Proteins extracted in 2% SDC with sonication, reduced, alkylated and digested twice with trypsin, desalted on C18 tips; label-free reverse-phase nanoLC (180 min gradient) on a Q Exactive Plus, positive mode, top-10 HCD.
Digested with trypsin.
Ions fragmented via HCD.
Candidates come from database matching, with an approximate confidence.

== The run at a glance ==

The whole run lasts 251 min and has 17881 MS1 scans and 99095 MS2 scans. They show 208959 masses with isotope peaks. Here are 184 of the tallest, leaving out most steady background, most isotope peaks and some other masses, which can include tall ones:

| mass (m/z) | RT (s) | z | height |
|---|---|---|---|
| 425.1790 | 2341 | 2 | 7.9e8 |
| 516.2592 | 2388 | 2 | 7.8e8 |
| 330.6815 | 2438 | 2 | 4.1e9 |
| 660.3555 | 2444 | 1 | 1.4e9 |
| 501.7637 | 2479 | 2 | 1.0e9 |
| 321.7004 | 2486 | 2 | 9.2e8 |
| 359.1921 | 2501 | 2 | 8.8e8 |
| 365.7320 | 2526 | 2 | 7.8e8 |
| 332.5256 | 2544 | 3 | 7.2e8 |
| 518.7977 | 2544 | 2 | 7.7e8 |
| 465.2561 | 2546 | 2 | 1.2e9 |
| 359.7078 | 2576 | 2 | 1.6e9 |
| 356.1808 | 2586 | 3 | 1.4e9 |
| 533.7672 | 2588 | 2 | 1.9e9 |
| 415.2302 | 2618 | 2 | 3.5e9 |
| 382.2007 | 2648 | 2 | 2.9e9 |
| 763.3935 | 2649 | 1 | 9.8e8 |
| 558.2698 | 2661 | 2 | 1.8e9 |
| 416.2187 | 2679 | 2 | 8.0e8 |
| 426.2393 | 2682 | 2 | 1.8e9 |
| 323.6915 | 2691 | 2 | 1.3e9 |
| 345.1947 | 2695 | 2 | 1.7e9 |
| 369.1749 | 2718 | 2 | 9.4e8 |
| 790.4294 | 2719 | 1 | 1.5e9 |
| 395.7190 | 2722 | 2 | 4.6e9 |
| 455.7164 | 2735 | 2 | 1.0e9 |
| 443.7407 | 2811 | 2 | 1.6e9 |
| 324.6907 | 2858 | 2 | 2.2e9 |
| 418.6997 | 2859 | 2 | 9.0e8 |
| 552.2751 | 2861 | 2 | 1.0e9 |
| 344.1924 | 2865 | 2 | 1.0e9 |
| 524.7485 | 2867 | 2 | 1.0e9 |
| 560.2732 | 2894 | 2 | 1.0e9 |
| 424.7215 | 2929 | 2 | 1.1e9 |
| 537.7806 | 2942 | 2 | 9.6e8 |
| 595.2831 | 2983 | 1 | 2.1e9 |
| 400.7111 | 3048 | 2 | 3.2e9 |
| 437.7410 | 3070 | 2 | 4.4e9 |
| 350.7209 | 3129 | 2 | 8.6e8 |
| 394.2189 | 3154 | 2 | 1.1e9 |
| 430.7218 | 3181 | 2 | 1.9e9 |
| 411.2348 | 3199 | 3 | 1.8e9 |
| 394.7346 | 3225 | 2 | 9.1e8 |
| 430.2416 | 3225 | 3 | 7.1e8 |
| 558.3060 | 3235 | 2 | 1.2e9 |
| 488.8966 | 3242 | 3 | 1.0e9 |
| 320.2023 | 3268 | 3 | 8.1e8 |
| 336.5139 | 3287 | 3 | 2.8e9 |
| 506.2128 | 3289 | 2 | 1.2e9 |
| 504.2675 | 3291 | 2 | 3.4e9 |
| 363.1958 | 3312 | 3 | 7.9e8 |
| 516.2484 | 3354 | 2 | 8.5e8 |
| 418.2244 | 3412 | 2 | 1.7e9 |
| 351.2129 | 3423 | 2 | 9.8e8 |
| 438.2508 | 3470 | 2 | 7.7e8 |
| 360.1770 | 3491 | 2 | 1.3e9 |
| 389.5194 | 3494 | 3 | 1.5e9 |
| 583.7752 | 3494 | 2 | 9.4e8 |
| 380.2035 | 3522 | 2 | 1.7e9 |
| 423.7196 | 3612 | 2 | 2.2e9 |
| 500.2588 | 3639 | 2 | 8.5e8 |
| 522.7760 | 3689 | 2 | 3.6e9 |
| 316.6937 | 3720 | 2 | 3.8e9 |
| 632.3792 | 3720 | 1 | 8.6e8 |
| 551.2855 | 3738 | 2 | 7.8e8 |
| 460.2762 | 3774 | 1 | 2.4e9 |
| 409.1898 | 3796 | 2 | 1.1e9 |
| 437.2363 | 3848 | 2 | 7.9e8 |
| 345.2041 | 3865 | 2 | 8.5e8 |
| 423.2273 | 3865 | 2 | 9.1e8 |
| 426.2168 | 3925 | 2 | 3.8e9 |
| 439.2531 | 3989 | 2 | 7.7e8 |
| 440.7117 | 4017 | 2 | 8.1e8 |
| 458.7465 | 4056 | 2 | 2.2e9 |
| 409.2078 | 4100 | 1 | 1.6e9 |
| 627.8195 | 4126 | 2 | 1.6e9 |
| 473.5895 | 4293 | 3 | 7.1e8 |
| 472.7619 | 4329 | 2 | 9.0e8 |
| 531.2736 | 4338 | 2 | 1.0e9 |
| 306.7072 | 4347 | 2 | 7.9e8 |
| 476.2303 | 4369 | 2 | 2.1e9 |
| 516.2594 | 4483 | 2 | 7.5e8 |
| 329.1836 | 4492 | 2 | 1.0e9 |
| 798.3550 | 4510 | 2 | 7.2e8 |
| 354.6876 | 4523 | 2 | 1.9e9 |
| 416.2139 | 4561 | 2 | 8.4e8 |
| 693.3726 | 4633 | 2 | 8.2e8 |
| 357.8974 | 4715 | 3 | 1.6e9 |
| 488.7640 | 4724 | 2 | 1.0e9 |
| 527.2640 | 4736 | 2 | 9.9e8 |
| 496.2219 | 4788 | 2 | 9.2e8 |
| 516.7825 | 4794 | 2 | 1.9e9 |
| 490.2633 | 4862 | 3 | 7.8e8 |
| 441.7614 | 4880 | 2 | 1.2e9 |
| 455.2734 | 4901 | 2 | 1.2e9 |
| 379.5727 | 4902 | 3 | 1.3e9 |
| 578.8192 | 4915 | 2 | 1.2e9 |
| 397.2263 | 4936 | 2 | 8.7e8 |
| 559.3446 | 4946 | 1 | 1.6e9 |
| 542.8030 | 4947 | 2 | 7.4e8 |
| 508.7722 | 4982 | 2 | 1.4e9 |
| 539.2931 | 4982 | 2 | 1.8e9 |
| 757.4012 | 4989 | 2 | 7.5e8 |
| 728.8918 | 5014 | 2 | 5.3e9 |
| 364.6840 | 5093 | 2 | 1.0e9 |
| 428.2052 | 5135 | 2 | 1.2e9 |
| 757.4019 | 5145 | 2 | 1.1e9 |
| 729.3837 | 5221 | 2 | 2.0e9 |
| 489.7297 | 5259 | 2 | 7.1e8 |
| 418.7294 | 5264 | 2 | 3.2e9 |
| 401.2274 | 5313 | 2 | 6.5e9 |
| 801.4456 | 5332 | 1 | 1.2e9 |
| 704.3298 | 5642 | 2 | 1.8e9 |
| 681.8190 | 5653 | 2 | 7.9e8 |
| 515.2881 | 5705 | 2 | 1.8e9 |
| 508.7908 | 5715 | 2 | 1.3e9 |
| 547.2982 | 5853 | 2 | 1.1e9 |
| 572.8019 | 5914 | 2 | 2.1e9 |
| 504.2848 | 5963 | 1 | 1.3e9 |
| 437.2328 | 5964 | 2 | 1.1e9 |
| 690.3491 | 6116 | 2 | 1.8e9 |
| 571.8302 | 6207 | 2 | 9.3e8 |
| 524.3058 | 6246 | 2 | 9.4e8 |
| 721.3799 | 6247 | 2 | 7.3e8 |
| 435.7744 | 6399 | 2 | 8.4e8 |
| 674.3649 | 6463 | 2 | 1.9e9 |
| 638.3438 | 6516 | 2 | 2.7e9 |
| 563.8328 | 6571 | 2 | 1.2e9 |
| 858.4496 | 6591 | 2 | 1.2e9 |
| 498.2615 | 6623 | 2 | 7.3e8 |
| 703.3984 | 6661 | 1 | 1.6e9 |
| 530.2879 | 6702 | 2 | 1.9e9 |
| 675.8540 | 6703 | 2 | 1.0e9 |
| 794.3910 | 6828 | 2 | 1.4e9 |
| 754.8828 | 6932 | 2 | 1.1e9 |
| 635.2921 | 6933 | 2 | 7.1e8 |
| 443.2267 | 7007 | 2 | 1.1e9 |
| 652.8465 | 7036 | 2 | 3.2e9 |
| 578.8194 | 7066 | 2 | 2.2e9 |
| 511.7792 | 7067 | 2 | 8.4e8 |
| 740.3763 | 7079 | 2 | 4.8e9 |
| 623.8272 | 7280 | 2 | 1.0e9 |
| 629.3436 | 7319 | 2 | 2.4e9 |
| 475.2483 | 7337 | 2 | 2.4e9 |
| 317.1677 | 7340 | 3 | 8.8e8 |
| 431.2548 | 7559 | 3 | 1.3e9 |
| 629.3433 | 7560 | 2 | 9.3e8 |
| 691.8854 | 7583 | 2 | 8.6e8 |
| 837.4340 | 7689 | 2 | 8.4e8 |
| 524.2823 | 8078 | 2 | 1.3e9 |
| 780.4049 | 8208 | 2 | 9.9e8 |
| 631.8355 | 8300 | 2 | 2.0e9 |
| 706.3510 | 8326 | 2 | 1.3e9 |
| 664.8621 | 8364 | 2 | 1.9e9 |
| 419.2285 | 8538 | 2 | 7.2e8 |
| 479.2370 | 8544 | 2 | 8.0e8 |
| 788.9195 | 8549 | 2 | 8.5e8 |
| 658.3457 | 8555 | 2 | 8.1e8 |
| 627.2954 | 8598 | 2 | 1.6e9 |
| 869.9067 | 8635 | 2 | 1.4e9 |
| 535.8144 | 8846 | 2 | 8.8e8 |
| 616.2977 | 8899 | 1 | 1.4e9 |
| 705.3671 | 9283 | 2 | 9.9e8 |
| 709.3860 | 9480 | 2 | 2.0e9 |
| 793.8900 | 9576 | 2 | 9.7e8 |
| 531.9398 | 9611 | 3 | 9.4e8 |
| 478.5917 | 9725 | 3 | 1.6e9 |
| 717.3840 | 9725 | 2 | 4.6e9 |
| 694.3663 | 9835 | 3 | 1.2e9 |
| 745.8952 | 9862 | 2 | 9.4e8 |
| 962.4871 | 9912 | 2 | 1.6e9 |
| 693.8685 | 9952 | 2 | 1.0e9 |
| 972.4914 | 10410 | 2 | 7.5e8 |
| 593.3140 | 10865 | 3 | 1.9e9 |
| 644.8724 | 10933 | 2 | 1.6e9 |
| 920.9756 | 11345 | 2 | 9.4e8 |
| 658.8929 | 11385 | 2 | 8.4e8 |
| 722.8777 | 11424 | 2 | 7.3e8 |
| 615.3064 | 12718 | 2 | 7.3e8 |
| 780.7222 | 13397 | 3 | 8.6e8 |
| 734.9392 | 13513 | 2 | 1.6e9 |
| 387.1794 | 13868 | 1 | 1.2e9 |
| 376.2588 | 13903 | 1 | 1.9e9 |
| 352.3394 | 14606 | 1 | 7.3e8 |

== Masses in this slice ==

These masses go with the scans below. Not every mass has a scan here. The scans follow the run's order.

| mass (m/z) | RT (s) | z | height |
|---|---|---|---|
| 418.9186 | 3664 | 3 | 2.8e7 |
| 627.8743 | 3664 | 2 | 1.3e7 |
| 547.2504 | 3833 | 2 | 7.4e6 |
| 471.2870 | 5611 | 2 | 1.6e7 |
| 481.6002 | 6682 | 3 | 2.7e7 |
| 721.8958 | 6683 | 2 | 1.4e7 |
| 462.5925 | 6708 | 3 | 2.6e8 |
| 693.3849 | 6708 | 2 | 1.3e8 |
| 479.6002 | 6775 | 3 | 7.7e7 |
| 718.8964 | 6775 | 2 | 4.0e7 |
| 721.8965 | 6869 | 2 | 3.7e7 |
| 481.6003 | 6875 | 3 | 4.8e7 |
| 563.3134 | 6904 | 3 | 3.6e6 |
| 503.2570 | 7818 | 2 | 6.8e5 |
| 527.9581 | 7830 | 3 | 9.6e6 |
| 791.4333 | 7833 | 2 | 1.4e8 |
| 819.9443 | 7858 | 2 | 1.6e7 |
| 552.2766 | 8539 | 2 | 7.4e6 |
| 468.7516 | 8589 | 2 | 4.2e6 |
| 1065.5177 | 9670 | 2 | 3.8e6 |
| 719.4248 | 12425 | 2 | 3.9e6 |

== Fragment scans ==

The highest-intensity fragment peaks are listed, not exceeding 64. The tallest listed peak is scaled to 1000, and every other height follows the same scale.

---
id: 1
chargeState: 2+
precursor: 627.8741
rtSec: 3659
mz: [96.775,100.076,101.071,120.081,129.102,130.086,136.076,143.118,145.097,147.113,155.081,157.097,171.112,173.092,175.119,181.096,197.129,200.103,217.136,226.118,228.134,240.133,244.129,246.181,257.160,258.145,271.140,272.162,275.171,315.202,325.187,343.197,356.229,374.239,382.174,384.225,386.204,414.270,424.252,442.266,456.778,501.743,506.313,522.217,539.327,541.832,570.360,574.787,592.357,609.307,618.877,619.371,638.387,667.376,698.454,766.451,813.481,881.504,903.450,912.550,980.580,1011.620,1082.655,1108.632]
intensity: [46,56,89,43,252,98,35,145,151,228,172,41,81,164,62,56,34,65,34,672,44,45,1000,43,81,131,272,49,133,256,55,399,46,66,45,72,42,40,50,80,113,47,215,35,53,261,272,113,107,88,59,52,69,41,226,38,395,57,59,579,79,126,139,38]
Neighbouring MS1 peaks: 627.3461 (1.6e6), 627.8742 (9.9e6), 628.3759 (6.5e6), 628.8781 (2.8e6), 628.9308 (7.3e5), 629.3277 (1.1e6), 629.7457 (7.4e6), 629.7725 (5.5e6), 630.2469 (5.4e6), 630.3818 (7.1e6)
What each peak is: 147.113 (y1), 275.171 (y2), 374.239 (y3), 570.360 (y5), 698.454 (y6), 813.481 (y7), 912.550 (y8), 456.778 (y8^2+), 1011.620 (y9), 506.313 (y9^2+), 1082.655 (y10), 541.832 (y10^2+), 592.357 (y11^2+), 173.092 (b2), 244.129 (b3), 343.197 (b4), 442.266 (b5), 881.504 (b9), 980.580 (b10), 1108.632 (b11), 129.102 (y1-H2O), 130.086 (y1-NH3), 257.160 (y2-H2O), 258.145 (y2-NH3), 356.229 (y3-H2O), 155.081 (b2-H2O), 226.118 (b3-H2O), 325.187 (b4-H2O), 424.252 (b5-H2O), 667.376 (b7-H2O), 145.097 (a2), 315.202 (a4), 414.270 (a5), 143.118 (int. AV-CO), 171.112 (int. AV), 197.129 (int. PV), 228.134 (int. VQ), 272.162 (int. TAV), 101.071 (Q immonium)
Top candidate: ATAVVDKPVVQK
Chance of being right: 0.99

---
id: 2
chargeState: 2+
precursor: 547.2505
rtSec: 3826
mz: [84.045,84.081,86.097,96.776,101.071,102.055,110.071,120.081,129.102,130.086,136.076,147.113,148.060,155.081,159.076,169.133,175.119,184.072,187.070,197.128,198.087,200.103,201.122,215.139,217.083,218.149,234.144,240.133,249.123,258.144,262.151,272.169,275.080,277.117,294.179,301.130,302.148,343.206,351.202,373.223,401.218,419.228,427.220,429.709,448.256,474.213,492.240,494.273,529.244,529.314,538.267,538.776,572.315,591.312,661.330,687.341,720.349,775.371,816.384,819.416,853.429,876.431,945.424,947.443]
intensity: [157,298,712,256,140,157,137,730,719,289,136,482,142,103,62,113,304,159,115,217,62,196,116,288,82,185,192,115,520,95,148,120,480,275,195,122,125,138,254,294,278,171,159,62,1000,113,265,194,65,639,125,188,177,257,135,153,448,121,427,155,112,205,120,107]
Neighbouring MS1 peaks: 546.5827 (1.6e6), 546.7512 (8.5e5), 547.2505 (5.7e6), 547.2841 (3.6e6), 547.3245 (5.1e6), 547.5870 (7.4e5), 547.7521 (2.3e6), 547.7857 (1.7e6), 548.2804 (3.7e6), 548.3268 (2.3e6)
What each peak is: 175.119 (y1), 262.151 (y2), 492.240 (y4), 591.312 (y5), 720.349 (y6), 819.416 (y7), 876.431 (y8), 275.080 (b2), 84.045 (E-H2O immonium), 102.055 (E immonium)
Top candidate: (cam)-C(cam)GVEVTESR
Chance of being right: 0.40

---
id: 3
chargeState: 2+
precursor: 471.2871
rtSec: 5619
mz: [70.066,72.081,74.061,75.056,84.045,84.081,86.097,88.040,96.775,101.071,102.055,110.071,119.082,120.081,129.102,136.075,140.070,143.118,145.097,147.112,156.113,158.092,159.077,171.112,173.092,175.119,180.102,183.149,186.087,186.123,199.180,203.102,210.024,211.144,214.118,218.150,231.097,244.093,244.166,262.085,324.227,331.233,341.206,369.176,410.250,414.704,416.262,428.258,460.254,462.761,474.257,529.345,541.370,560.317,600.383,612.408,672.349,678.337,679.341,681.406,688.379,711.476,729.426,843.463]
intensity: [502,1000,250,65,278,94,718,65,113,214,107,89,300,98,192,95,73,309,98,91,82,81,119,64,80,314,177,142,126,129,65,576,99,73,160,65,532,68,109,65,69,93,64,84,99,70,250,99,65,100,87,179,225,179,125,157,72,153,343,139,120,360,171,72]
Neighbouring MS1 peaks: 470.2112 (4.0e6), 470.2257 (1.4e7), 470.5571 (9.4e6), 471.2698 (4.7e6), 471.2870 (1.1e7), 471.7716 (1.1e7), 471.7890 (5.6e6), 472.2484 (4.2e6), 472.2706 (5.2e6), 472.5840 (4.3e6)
What each peak is: 147.112 (y1), 218.150 (y2), 331.233 (y3), 541.370 (y5), 612.408 (y6), 711.476 (y7), 231.097 (b2), 129.102 (y1-H2O), 74.061 (a1), 203.102 (a2), 143.118 (int. VA-CO), 171.112 (int. VA), 183.149 (int. PI-CO), 211.144 (int. PI), 324.227 (int. PII), 70.066 (P immonium), 72.081 (V immonium), 84.045 (E-H2O immonium), 84.081 (K-NH3 immonium), 86.097 (L/I immonium), 102.055 (E immonium)
Top candidate: TEVAPIIAK
Chance of being right: 0.99

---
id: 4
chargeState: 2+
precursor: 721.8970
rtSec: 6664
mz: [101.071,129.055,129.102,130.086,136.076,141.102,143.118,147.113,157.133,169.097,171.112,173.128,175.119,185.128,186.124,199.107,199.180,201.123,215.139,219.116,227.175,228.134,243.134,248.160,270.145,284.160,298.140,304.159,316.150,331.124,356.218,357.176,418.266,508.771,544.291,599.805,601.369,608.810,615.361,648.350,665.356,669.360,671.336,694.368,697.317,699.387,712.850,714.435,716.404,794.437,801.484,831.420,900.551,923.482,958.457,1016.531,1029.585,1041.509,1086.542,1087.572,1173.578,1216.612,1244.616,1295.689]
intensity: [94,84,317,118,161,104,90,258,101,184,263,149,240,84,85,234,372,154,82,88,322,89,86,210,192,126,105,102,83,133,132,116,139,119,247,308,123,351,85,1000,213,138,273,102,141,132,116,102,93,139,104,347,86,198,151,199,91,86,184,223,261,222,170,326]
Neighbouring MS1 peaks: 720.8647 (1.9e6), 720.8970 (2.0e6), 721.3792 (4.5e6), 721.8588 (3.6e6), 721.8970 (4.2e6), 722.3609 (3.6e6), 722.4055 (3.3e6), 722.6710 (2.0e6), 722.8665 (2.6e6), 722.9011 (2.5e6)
What each peak is: 175.119 (y1), 304.159 (y2), 601.369 (y5), 831.420 (y7), 1016.531 (y8), 508.771 (y8^2+), 1087.572 (y9), 544.291 (y9^2+), 1216.612 (y10), 608.810 (y10^2+), 665.356 (y11^2+), 227.175 (b2), 356.218 (b3), 599.805 (y10-H2O^2+), 199.180 (a2)
Top candidate: LLEAK(cam)DDALIER
Chance of being right: 0.90

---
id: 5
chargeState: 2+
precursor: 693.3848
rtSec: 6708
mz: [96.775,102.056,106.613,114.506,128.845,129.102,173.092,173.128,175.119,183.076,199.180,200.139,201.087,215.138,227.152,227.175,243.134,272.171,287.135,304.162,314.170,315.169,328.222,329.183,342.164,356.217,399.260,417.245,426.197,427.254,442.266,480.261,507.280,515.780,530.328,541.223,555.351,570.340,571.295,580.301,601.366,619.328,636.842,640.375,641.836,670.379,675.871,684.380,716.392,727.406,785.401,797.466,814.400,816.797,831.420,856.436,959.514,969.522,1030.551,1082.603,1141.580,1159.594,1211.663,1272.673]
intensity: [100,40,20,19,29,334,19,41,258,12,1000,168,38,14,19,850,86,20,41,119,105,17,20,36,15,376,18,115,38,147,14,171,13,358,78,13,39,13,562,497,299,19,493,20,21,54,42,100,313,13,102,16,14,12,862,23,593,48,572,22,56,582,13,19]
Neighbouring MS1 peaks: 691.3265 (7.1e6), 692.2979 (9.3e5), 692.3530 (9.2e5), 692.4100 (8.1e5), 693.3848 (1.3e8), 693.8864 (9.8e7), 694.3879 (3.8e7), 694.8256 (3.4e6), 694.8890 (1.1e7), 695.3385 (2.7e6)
Against scan 4, this peptide measures about 57.02 Da lighter. The peaks in common include that scan's b2, b3, y1, y2, y5 and y7. Moved by the same mass, divided by the ion's charge: that scan's y8 to 959.514, y8^2+ to 480.261, y9 to 1030.551, y9^2+ to 515.780, y10 to 1159.594.
What each peak is: 175.119 (y1), 304.162 (y2), 417.245 (y3), 530.328 (y4), 601.366 (y5), 716.392 (y6), 831.420 (y7), 959.514 (y8), 480.261 (y8^2+), 1030.551 (y9), 515.780 (y9^2+), 1159.594 (y10), 580.301 (y10^2+), 1272.673 (y11), 636.842 (y11^2+), 227.175 (b2), 356.217 (b3), 427.254 (b4), 555.351 (b5), 670.379 (b6), 785.401 (b7), 856.436 (b8), 969.522 (b9), 1082.603 (b10), 287.135 (y2-NH3), 814.400 (y7-NH3), 1141.580 (y10-H2O), 571.295 (y10-H2O^2+), 199.180 (a2), 328.222 (a3), 399.260 (a4), 684.380 (parent-H2O^2+), 173.092 (int. EA-CO), 183.076 (int. EA-H2O), 200.139 (int. AK), 201.087 (int. EA), 215.138 (int. LE-CO), 243.134 (int. LE), 314.170 (int. LEA), 329.183 (int. EAK), 442.266 (int. LEAK), 102.056 (E immonium)
Top candidate: LLEAKDDALIER
Chance of being right: 0.99

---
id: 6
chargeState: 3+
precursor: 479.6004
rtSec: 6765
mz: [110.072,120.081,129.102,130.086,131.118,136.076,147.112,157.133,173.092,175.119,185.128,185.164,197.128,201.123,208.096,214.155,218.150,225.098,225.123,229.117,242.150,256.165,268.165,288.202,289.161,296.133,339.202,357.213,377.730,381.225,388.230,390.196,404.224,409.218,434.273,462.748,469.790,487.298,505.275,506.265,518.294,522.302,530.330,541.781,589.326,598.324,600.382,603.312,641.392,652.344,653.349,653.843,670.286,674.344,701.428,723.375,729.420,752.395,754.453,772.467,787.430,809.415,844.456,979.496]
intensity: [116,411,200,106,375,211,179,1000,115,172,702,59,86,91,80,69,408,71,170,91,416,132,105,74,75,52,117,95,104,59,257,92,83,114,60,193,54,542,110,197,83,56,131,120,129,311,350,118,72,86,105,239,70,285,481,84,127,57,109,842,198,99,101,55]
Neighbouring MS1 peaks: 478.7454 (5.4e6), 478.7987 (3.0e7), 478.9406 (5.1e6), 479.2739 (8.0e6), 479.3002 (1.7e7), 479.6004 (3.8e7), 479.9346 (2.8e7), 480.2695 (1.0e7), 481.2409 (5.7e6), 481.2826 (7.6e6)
What each peak is: 147.112 (y1), 218.150 (y2), 390.196 (y4), 603.312 (y6), 674.344 (y7), 787.430 (y8), 462.748 (y9^2+), 506.265 (y10^2+), 541.781 (y11^2+), 598.324 (y12^2+), 242.150 (b2), 129.102 (y1-H2O), 130.086 (y1-NH3), 201.123 (y2-NH3), 653.349 (y13-H2O^2+), 653.843 (y13-NH3^2+), 225.123 (b2-NH3), 214.155 (a2), 296.133 (int. ASH), 409.218 (int. LASH), 110.072 (H immonium)
Top candidate: LQLASHLANVGDAK
Chance of being right: 0.99

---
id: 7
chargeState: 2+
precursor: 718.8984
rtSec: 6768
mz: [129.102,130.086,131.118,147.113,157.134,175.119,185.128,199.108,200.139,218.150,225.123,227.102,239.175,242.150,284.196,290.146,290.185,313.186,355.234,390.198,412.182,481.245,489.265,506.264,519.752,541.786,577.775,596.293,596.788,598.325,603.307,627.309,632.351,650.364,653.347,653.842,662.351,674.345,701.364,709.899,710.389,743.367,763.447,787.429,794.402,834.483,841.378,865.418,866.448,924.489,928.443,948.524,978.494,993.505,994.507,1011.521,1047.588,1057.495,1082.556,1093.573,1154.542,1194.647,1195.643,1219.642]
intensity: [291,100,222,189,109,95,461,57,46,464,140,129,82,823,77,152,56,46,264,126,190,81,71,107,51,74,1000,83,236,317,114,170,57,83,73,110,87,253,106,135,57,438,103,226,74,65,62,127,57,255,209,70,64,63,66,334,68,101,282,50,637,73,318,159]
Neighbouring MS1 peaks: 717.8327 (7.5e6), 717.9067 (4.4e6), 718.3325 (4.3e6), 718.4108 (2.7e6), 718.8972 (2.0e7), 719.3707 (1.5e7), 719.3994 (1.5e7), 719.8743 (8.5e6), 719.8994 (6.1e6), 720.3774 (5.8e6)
Same neutral mass as scan 6, at another charge and at about the same time. Recurring here: that scan's y2, y4, y6, y7, y8, y10^2+, y11^2+ and y12^2+.
What each peak is: 147.113 (y1), 218.150 (y2), 390.198 (y4), 489.265 (y5), 603.307 (y6), 674.345 (y7), 787.429 (y8), 924.489 (y9), 1011.521 (y10), 506.264 (y10^2+), 1082.556 (y11), 541.786 (y11^2+), 1195.643 (y12), 598.325 (y12^2+), 662.351 (y13^2+), 242.150 (b2), 355.234 (b3), 650.364 (b6), 763.447 (b7), 834.483 (b8), 948.524 (b9), 1047.588 (b10), 1219.642 (b12), 129.102 (y1-H2O), 130.086 (y1-NH3), 200.139 (y2-H2O), 993.505 (y10-H2O), 653.347 (y13-H2O^2+), 653.842 (y13-NH3^2+), 225.123 (b2-NH3), 632.351 (b6-H2O), 710.389 (parent-NH3^2+), 157.134 (int. LA-CO), 185.128 (int. LA), 313.186 (int. QLA), 994.507 (y10-H2O isotope)
Top candidate: LQLASHLANVGDAK
Chance of being right: 0.99

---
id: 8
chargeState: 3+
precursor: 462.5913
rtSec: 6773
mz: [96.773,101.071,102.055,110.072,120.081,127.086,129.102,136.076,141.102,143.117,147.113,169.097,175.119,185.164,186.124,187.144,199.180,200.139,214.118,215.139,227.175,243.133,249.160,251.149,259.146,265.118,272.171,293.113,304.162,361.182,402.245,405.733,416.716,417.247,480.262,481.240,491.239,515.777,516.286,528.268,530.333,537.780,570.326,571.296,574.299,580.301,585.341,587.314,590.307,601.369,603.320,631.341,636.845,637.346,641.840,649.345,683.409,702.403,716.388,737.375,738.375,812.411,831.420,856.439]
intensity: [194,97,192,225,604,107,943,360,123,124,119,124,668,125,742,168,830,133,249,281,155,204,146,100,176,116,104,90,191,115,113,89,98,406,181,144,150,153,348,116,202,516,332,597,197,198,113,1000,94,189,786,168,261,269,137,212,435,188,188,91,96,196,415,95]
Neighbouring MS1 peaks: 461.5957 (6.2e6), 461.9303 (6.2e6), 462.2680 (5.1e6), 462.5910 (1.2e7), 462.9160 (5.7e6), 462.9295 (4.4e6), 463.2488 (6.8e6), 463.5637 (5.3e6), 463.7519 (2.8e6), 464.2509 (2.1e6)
The same neutral mass as scan 5, in a different charge state. The peaks in common include that scan's y4, y5, y6, y7, y8^2+, y9^2+, y10^2+ and y11^2+.
What each peak is: 175.119 (y1), 304.162 (y2), 417.247 (y3), 530.333 (y4), 601.369 (y5), 716.388 (y6), 831.420 (y7), 480.262 (y8^2+), 515.777 (y9^2+), 580.301 (y10^2+), 636.845 (y11^2+), 227.175 (b2), 856.439 (b8), 571.296 (y10-H2O^2+), 199.180 (a2), 102.055 (E immonium), 637.346 (y11^2+ isotope)
Top candidate: LLEAKDDALIER
Chance of being right: 0.99

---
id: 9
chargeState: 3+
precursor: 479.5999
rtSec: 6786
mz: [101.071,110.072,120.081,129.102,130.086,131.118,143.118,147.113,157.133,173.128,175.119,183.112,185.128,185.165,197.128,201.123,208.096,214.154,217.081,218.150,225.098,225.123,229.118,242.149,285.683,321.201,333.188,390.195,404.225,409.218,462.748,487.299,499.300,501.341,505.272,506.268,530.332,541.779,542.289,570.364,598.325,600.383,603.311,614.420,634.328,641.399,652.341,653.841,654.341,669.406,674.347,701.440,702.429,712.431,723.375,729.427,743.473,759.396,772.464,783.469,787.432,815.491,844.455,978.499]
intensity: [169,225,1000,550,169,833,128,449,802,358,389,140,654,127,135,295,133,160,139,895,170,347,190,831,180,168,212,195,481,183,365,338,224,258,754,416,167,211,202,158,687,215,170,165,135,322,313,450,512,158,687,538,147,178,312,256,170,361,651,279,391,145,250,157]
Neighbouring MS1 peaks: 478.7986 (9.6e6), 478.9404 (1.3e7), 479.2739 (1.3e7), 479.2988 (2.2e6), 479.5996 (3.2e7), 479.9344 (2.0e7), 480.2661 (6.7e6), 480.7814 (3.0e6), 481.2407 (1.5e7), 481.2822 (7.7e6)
Same precursor as scan 6 and at about the same time. The peaks in common include scan 6's y4, y6, y7, y8, y9^2+, y10^2+, y11^2+ and y12^2+.
What each peak is: 147.113 (y1), 218.150 (y2), 390.195 (y4), 603.311 (y6), 674.347 (y7), 787.432 (y8), 462.748 (y9^2+), 506.268 (y10^2+), 541.779 (y11^2+), 598.325 (y12^2+), 242.149 (b2), 129.102 (y1-H2O), 130.086 (y1-NH3), 201.123 (y2-NH3), 653.841 (y13-NH3^2+), 225.123 (b2-NH3), 214.154 (a2), 409.218 (int. LASH), 101.071 (Q immonium), 110.072 (H immonium), 654.341 (y13-NH3^2+ isotope)
Top candidate: LQLASHLANVGDAK
Chance of being right: 0.99

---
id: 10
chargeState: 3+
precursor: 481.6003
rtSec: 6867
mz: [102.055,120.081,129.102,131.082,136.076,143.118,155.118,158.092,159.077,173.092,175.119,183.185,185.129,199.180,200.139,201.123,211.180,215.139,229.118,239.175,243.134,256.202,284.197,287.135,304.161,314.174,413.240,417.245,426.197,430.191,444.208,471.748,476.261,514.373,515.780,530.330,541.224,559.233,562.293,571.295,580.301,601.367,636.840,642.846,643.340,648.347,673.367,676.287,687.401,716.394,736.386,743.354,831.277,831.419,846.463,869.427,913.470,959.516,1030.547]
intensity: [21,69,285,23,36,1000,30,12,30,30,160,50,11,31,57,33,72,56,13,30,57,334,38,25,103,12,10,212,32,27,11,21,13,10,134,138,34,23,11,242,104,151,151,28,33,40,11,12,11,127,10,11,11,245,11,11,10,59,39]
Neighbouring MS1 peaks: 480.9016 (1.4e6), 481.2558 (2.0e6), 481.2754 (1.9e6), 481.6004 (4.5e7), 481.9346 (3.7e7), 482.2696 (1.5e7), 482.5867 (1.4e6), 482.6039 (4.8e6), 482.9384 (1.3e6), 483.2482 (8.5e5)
Same neutral mass as scan 4, at another charge, but 3 min later. A modification may sit on another residue here, which would move the fragments between the two sites. Shared peaks include scan 4's y1, y2, y5 and y7.
What each peak is: 175.119 (y1), 304.161 (y2), 417.245 (y3), 530.330 (y4), 601.367 (y5), 716.394 (y6), 831.419 (y7), 959.516 (y8), 1030.547 (y9), 515.780 (y9^2+), 580.301 (y10^2+), 636.840 (y11^2+), 284.197 (b2), 413.240 (b3), 913.470 (b8), 158.092 (y1-NH3), 287.135 (y2-NH3), 471.748 (y8-NH3^2+), 571.295 (y10-H2O^2+), 143.118 (a1), 256.202 (a2), 185.129 (int. AL), 200.139 (int. AK), 215.139 (int. LE-CO), 243.134 (int. LE), 430.191 (int. AKDD), 444.208 (int. EAKD), 102.055 (E immonium)
Top candidate: (cam)-LLEAKDDALIER
Chance of being right: 0.90

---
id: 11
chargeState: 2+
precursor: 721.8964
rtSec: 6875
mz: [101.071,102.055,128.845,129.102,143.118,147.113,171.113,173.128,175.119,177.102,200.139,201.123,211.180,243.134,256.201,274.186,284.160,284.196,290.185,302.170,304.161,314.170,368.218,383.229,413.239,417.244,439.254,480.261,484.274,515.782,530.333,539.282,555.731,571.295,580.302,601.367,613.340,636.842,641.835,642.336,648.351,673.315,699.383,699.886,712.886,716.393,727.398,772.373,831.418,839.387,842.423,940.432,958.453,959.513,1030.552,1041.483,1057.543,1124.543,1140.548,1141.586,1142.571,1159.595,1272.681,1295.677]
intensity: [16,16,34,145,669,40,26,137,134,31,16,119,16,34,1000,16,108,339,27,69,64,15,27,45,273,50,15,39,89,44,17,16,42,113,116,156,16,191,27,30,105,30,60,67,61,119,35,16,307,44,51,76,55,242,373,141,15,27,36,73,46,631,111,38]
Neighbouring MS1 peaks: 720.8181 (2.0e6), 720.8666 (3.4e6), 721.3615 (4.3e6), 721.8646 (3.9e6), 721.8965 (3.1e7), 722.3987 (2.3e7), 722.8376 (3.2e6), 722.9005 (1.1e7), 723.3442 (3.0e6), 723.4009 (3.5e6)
Same neutral mass as scan 10, in a different charge state and at about the same time. The peaks in common include scan 10's y5, y6, y7, y8, y9, y9^2+, y10^2+ and y11^2+.
What each peak is: 175.119 (y1), 304.161 (y2), 417.244 (y3), 530.333 (y4), 601.367 (y5), 716.393 (y6), 831.418 (y7), 959.513 (y8), 480.261 (y8^2+), 1030.552 (y9), 515.782 (y9^2+), 1159.595 (y10), 580.302 (y10^2+), 1272.681 (y11), 636.842 (y11^2+), 171.113 (b1), 284.196 (b2), 413.239 (b3), 484.274 (b4), 727.398 (b6), 842.423 (b7), 1141.586 (y10-H2O), 1142.571 (y10-NH3), 571.295 (y10-H2O^2+), 143.118 (a1), 256.201 (a2), 712.886 (parent-H2O^2+), 200.139 (int. AK), 243.134 (int. LE), 314.170 (int. LEA), 102.055 (E immonium)
Top candidate: (cam)-LLEAKDDALIER
Chance of being right: 0.80

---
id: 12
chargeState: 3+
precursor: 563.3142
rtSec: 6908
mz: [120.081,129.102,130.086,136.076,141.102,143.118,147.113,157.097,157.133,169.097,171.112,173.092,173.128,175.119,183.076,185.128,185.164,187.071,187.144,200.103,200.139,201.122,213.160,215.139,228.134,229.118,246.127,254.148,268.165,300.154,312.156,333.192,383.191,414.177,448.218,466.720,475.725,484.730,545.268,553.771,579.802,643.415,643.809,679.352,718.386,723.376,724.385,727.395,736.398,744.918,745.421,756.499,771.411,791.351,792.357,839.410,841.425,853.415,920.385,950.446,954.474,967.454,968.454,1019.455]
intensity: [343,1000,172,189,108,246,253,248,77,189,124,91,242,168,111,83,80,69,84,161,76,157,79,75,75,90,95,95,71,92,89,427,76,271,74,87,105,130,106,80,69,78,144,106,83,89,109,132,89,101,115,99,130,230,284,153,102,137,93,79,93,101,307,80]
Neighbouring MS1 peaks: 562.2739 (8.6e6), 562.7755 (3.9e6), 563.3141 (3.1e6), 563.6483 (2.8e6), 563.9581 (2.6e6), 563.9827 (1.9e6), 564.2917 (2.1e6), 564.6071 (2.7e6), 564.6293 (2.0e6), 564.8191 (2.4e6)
What each peak is: 147.113 (y1), 643.415 (y6), 756.499 (y7), 744.918 (y14^2+), 200.103 (b2), 466.720 (b9^2+), 579.802 (b11^2+), 679.352 (b13^2+), 771.411 (b15^2+), 129.102 (y1-H2O), 130.086 (y1-NH3), 736.398 (y14-NH3^2+), 183.076 (b2-NH3), 745.421 (y14^2+ isotope)
Top candidate: AQANHTATHLLQAALK
Chance of being right: 0.90

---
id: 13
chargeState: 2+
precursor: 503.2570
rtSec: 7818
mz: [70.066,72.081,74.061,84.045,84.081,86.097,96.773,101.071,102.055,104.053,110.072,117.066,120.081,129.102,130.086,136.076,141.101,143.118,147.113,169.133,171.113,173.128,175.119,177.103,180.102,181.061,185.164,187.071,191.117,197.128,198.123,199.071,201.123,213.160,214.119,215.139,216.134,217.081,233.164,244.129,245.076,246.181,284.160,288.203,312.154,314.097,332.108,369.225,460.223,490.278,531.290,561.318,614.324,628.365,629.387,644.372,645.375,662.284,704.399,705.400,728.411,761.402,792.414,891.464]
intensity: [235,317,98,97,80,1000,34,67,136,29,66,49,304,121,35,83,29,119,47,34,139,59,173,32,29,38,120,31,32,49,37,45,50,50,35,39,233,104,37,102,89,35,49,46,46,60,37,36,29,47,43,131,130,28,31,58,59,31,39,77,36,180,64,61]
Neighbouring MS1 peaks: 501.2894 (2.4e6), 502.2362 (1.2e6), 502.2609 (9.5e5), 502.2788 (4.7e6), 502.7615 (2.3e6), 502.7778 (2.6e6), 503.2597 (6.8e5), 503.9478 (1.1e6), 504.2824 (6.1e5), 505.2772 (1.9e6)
What each peak is: 175.119 (y1), 288.203 (y2), 490.278 (y4), 561.318 (y5), 245.076 (b2), 332.108 (b3), 314.097 (b3-H2O), 217.081 (a2), 84.045 (E-H2O immonium), 86.097 (L/I immonium), 102.055 (E immonium), 104.053 (M immonium)
Top candidate: DESIAMALR
Chance of being right: 0.85

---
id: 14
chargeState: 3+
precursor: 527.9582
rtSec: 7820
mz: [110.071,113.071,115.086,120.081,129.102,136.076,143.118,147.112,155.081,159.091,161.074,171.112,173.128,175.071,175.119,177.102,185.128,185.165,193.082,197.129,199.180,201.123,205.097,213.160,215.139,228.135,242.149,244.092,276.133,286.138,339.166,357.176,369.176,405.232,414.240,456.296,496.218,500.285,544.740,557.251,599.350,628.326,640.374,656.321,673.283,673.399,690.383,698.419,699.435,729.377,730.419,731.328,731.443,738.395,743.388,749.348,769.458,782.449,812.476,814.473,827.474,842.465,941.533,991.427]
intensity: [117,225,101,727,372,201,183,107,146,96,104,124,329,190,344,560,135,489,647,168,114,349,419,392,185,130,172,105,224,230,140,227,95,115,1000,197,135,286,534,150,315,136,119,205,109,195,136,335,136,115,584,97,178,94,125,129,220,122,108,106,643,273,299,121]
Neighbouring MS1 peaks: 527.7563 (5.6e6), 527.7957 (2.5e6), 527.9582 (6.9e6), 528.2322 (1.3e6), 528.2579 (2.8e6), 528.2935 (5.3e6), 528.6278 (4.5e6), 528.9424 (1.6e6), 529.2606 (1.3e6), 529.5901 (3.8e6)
What each peak is: 175.119 (y1), 673.399 (y7), 730.419 (y8), 827.474 (y9), 414.240 (y9^2+), 242.149 (b3), 557.251 (b6), 656.321 (b7), 599.350 (y6-NH3), 405.232 (y9-H2O^2+), 115.086 (a2), 628.326 (a7), 286.138 (int. EGV)
Top candidate: AAVEEGVVPGGGTALVR
Chance of being right: 0.90

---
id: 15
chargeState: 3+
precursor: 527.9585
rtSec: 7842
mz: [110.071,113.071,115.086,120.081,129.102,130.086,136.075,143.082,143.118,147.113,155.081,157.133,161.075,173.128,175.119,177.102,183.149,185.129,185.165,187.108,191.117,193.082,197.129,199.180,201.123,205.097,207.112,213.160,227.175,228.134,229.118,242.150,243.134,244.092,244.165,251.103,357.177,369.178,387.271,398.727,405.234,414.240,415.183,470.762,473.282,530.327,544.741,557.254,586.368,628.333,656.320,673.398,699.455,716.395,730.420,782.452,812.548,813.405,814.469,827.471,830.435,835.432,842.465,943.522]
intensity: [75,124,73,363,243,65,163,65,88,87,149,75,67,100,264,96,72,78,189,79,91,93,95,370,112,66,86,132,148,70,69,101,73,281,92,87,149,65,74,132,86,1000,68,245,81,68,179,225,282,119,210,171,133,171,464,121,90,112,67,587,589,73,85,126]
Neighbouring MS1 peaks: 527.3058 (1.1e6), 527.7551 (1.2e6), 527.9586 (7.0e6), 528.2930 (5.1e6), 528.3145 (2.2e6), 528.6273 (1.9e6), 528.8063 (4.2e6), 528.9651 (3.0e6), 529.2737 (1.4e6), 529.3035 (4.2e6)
The same precursor as scan 14 and at about the same time. The peaks in common include scan 14's b3, b6, b7, y1, y7, y8, y9 and y9^2+.
What each peak is: 175.119 (y1), 387.271 (y3), 673.398 (y7), 730.420 (y8), 827.471 (y9), 414.240 (y9^2+), 143.082 (b2), 242.150 (b3), 557.254 (b6), 656.320 (b7), 405.234 (y9-H2O^2+), 115.086 (a2), 628.333 (a7), 415.183 (int. VEEG)
Top candidate: AAVEEGVVPGGGTALVR
Chance of being right: 0.99

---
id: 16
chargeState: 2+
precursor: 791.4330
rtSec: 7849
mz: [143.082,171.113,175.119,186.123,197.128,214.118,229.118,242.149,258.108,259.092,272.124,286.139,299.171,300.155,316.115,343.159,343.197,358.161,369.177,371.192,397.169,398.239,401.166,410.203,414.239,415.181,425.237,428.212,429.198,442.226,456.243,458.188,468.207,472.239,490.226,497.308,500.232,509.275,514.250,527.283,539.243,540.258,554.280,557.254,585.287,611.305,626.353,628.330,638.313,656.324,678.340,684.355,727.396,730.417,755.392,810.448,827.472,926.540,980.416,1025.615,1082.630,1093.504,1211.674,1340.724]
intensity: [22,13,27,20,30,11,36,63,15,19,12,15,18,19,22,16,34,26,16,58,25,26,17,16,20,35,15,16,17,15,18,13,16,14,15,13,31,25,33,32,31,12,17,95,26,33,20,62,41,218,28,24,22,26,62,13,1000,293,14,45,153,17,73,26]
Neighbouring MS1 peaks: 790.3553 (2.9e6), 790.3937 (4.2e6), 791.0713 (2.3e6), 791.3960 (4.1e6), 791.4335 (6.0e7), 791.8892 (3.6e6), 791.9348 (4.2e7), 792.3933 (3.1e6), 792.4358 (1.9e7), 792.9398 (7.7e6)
The same neutral mass as scan 14, in a different charge state and at about the same time. The peaks in common include scan 14's b3, b6, b7, y1, y8, y9 and y9^2+.
What each peak is: 175.119 (y1), 730.417 (y8), 827.472 (y9), 414.239 (y9^2+), 926.540 (y10), 1025.615 (y11), 1082.630 (y12), 1211.674 (y13), 1340.724 (y14), 143.082 (b2), 242.149 (b3), 371.192 (b4), 500.232 (b5), 557.254 (b6), 656.324 (b7), 755.392 (b8), 810.448 (y9-NH3), 539.243 (b6-H2O), 638.313 (b7-H2O), 343.197 (a4), 472.239 (a5), 628.330 (a7), 727.396 (a8), 171.113 (int. AV), 197.128 (int. VP), 229.118 (int. VE), 259.092 (int. EE), 286.139 (int. EGV), 300.155 (int. AVE), 316.115 (int. EEG), 358.161 (int. VEE), 415.181 (int. VEEG), 429.198 (int. AVEE)
Top candidate: AAVEEGVVPGGGTALVR
Chance of being right: 0.99

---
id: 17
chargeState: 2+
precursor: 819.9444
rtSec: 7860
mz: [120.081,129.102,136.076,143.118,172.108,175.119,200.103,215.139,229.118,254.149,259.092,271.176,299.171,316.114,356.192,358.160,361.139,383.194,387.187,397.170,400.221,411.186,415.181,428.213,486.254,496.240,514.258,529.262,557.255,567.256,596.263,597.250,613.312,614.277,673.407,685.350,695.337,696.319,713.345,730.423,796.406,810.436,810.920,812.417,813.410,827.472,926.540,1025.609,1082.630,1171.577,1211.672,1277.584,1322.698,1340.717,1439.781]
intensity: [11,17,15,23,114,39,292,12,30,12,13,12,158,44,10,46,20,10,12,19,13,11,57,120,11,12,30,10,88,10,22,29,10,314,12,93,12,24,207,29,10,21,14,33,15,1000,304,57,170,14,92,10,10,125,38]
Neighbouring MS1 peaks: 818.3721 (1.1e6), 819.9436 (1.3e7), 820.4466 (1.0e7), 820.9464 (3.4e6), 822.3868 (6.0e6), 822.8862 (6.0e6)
Relative to scan 15, this peptide measures about 57.02 Da heavier. Recurring here: that scan's y1, y8 and y9. Shifted by that mass: that scan's b2 to 200.103, b3 to 299.171, b6 to 614.277, b7 to 713.345.
What each peak is: 175.119 (y1), 730.423 (y8), 827.472 (y9), 926.540 (y10), 1025.609 (y11), 1082.630 (y12), 1211.672 (y13), 1340.717 (y14), 1439.781 (y15), 200.103 (b2), 299.171 (b3), 428.213 (b4), 557.255 (b5), 614.277 (b6), 713.345 (b7), 812.417 (b8), 1322.698 (y14-H2O), 596.263 (b6-H2O), 695.337 (b7-H2O), 172.108 (a2), 271.176 (a3), 400.221 (a4), 529.262 (a5), 685.350 (a7), 229.118 (int. VE), 254.149 (int. VPG), 259.092 (int. EE), 316.114 (int. EEG), 358.160 (int. VEE), 415.181 (int. VEEG)
Top candidate: (cam)-AAVEEGVVPGGGTALVR
Chance of being right: 0.70

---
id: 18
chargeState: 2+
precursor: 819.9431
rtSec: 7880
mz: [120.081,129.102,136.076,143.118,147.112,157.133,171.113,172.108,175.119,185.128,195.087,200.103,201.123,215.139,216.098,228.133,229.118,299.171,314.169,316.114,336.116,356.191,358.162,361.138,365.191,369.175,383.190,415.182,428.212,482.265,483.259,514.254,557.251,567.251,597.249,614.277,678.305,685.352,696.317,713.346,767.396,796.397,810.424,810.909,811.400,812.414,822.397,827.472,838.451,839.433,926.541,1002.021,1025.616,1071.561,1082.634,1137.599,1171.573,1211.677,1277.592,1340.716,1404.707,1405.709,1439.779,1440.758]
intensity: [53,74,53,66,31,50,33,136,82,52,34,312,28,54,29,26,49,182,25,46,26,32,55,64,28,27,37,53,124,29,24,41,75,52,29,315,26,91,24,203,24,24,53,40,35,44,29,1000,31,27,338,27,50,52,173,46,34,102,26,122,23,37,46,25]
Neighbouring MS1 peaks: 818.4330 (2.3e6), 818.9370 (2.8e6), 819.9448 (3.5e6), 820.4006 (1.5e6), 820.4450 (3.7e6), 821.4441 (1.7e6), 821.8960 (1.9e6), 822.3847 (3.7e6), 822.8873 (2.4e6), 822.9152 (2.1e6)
Against scan 15, this peptide measures about 57.02 Da heavier. The peaks in common include scan 15's y1 and y9. Shifted by that mass: scan 15's b2 to 200.103, b3 to 299.171, b6 to 614.277, b7 to 713.346.
What each peak is: 175.119 (y1), 827.472 (y9), 926.541 (y10), 1025.616 (y11), 1082.634 (y12), 1211.677 (y13), 1340.716 (y14), 1439.779 (y15), 200.103 (b2), 299.171 (b3), 428.212 (b4), 557.251 (b5), 614.277 (b6), 713.346 (b7), 812.414 (b8), 172.108 (a2), 685.352 (a7), 143.118 (int. AV-CO), 157.133 (int. AL-CO), 171.113 (int. AV), 185.128 (int. AL), 201.123 (int. VE-CO), 216.098 (int. GGT), 229.118 (int. VE), 316.114 (int. EEG), 358.162 (int. VEE), 415.182 (int. VEEG)
Top candidate: (cam)-AAVEEGVVPGGGTALVR
Chance of being right: 0.70

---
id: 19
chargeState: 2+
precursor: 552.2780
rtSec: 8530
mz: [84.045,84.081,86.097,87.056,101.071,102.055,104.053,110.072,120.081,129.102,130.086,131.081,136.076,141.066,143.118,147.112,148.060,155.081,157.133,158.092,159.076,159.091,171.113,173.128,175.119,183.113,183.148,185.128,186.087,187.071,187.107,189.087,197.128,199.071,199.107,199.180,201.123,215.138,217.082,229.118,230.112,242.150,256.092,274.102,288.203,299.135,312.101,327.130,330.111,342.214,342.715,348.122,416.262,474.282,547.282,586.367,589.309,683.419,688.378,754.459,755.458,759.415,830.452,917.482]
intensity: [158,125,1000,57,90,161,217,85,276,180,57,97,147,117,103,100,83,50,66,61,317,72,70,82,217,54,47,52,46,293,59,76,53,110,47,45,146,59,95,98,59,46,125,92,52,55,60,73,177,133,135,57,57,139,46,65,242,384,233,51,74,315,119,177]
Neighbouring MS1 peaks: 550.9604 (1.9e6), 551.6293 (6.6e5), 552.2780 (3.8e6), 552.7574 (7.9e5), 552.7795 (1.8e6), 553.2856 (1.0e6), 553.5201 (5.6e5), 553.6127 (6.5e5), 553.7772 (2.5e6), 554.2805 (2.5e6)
What each peak is: 175.119 (y1), 288.203 (y2), 474.282 (y3), 589.309 (y4), 688.378 (y5), 759.415 (y6), 830.452 (y7), 917.482 (y8), 187.071 (b2), 274.102 (b3), 158.092 (y1-NH3), 256.092 (b3-H2O), 327.130 (b4-H2O), 159.076 (a2), 143.118 (int. AV-CO), 171.113 (int. AV), 189.087 (int. ES-CO), 199.071 (int. ES-H2O), 217.082 (int. ES), 230.112 (int. SAA), 242.150 (int. AAV), 84.045 (E-H2O immonium), 86.097 (L/I immonium), 102.055 (E immonium), 159.091 (W immonium)
Top candidate: GESAAVDWLR
Chance of being right: 0.99

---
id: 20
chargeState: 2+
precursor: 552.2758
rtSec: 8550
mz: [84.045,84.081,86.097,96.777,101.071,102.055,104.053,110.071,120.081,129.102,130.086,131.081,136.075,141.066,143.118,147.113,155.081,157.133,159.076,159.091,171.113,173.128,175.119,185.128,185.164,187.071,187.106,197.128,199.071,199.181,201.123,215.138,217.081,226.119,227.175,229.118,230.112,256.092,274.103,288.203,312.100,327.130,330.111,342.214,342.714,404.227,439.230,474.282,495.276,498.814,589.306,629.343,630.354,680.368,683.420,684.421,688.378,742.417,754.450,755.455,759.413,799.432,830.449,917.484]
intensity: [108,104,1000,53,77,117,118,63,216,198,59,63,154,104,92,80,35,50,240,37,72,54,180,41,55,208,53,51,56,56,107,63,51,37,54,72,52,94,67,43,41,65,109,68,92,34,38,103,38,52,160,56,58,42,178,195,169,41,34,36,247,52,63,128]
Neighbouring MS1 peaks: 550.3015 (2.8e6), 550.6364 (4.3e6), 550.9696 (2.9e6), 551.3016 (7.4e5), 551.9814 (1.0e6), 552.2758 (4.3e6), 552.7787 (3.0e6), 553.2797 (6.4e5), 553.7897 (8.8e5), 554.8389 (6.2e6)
The same precursor as scan 19 and at about the same time. Shared peaks include scan 19's y1, y2, y3, y4, y5, y6, y7 and y8.
What each peak is: 175.119 (y1), 288.203 (y2), 474.282 (y3), 589.306 (y4), 688.378 (y5), 759.413 (y6), 830.449 (y7), 917.484 (y8), 187.071 (b2), 274.103 (b3), 256.092 (b3-H2O), 327.130 (b4-H2O), 159.076 (a2), 143.118 (int. AV-CO), 171.113 (int. AV), 199.071 (int. ES-H2O), 217.081 (int. ES), 230.112 (int. SAA), 84.045 (E-H2O immonium), 86.097 (L/I immonium), 102.055 (E immonium), 159.091 (W immonium)
Top candidate: GESAAVDWLR
Chance of being right: 0.99

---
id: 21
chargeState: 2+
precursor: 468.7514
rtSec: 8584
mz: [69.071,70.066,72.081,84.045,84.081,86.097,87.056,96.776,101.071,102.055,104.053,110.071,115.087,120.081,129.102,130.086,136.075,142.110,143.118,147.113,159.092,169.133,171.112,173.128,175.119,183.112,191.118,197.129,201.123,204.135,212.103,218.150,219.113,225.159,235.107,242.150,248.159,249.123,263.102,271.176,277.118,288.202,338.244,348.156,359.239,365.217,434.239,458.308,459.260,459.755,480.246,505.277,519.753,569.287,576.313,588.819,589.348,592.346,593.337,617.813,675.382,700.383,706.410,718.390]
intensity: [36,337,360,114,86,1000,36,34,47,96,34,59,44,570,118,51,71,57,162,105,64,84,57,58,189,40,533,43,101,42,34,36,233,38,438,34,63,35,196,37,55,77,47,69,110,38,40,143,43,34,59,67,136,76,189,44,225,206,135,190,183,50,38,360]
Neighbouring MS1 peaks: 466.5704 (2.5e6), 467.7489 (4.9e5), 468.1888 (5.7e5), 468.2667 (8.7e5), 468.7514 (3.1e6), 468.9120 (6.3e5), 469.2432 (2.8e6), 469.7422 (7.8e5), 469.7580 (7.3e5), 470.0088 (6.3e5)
What each peak is: 175.119 (y1), 288.202 (y2), 359.239 (y3), 458.308 (y4), 589.348 (y5), 718.390 (y6), 219.113 (b2), 348.156 (b3), 271.176 (y2-NH3), 700.383 (y6-H2O), 191.118 (a2), 143.118 (int. VA-CO), 171.112 (int. VA), 249.123 (int. FE-CO), 277.118 (int. FE), 72.081 (V immonium), 84.045 (E-H2O immonium), 86.097 (L/I immonium), 102.055 (E immonium), 104.053 (M immonium), 120.081 (F immonium)
Top candidate: AFEMVALR
Chance of being right: 0.99
Further peaks fit a co-eluting peptide: DFVAAWTK, 2+, precursor 469.24. Ions: 147.113 (y1), 248.159 (y2), 263.102 (b2), 434.239 (y3), 505.277 (y4), 576.313 (y5), 675.382 (y6)

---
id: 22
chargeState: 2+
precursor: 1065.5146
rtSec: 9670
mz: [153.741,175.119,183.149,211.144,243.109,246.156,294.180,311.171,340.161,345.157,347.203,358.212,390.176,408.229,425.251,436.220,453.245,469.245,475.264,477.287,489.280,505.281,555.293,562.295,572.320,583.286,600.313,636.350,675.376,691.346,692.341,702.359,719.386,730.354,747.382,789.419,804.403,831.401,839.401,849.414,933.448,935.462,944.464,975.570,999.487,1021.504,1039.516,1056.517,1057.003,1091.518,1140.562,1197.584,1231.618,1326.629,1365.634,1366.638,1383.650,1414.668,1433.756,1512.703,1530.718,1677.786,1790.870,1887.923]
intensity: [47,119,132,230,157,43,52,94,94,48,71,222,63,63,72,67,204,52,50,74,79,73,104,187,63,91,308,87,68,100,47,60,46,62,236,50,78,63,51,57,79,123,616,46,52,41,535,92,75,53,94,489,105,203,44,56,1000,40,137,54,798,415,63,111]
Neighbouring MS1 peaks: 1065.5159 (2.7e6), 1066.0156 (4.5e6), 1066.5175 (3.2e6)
What each peak is: nothing assigned
Top candidate: unknown

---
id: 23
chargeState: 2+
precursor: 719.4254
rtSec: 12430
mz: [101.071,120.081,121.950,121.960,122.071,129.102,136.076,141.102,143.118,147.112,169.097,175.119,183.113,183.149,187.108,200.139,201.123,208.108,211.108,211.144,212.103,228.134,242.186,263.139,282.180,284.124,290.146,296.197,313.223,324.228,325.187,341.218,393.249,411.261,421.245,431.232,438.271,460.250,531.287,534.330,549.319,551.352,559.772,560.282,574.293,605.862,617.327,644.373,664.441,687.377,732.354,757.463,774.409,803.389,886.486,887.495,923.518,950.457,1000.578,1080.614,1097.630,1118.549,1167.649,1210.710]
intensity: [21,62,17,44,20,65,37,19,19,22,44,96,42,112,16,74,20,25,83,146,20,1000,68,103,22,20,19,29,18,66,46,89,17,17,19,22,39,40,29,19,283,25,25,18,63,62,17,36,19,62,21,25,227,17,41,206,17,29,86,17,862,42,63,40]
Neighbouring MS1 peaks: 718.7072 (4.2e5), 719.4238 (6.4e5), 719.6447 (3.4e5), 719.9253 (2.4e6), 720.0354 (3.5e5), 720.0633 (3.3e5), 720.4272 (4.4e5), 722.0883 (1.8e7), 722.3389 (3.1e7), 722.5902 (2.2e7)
What each peak is: 175.119 (y1), 290.146 (y2), 460.250 (y4), 574.293 (y5), 687.377 (y6), 774.409 (y7), 887.495 (y8), 1000.578 (y9), 1097.630 (y10), 549.319 (y10^2+), 1210.710 (y11), 605.862 (y11^2+), 228.134 (b2), 341.218 (b3), 438.271 (b4), 551.352 (b5), 664.441 (b6), 1080.614 (y10-NH3), 211.108 (b2-NH3), 421.245 (b4-NH3), 534.330 (b5-NH3), 200.139 (a2), 313.223 (a3), 183.113 (int. LS-H2O), 183.149 (int. IP-CO), 201.123 (int. LS), 211.144 (int. IP), 324.228 (int. IPL), 325.187 (int. NIP), 411.261 (int. PLLS)
Top candidate: LNIPLLSLNAVDR
Chance of being right: 0.99

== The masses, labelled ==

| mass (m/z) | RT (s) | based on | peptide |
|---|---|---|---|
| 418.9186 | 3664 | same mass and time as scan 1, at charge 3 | ATAVVDKPVVQK |
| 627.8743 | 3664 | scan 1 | ATAVVDKPVVQK |
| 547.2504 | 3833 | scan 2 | (cam)-C(cam)GVEVTESR (only a guess) |
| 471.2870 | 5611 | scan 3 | TEVAPIIAK |
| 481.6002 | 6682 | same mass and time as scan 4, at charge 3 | LLEAK(cam)DDALIER |
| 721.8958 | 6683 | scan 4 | LLEAK(cam)DDALIER |
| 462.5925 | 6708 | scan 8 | LLEAKDDALIER |
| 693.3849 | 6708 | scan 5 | LLEAKDDALIER |
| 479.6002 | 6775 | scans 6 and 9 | LQLASHLANVGDAK |
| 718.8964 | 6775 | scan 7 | LQLASHLANVGDAK |
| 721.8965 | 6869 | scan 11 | (cam)-LLEAKDDALIER (uncertain) |
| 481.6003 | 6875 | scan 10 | (cam)-LLEAKDDALIER |
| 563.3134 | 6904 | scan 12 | AQANHTATHLLQAALK |
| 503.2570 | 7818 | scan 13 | DESIAMALR |
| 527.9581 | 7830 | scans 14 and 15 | AAVEEGVVPGGGTALVR |
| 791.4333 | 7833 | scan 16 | AAVEEGVVPGGGTALVR |
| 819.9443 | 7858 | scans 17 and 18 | (cam)-AAVEEGVVPGGGTALVR (uncertain) |
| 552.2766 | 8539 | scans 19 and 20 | GESAAVDWLR |
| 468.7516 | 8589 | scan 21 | AFEMVALR |
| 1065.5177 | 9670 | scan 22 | not assigned |
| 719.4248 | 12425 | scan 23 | LNIPLLSLNAVDR |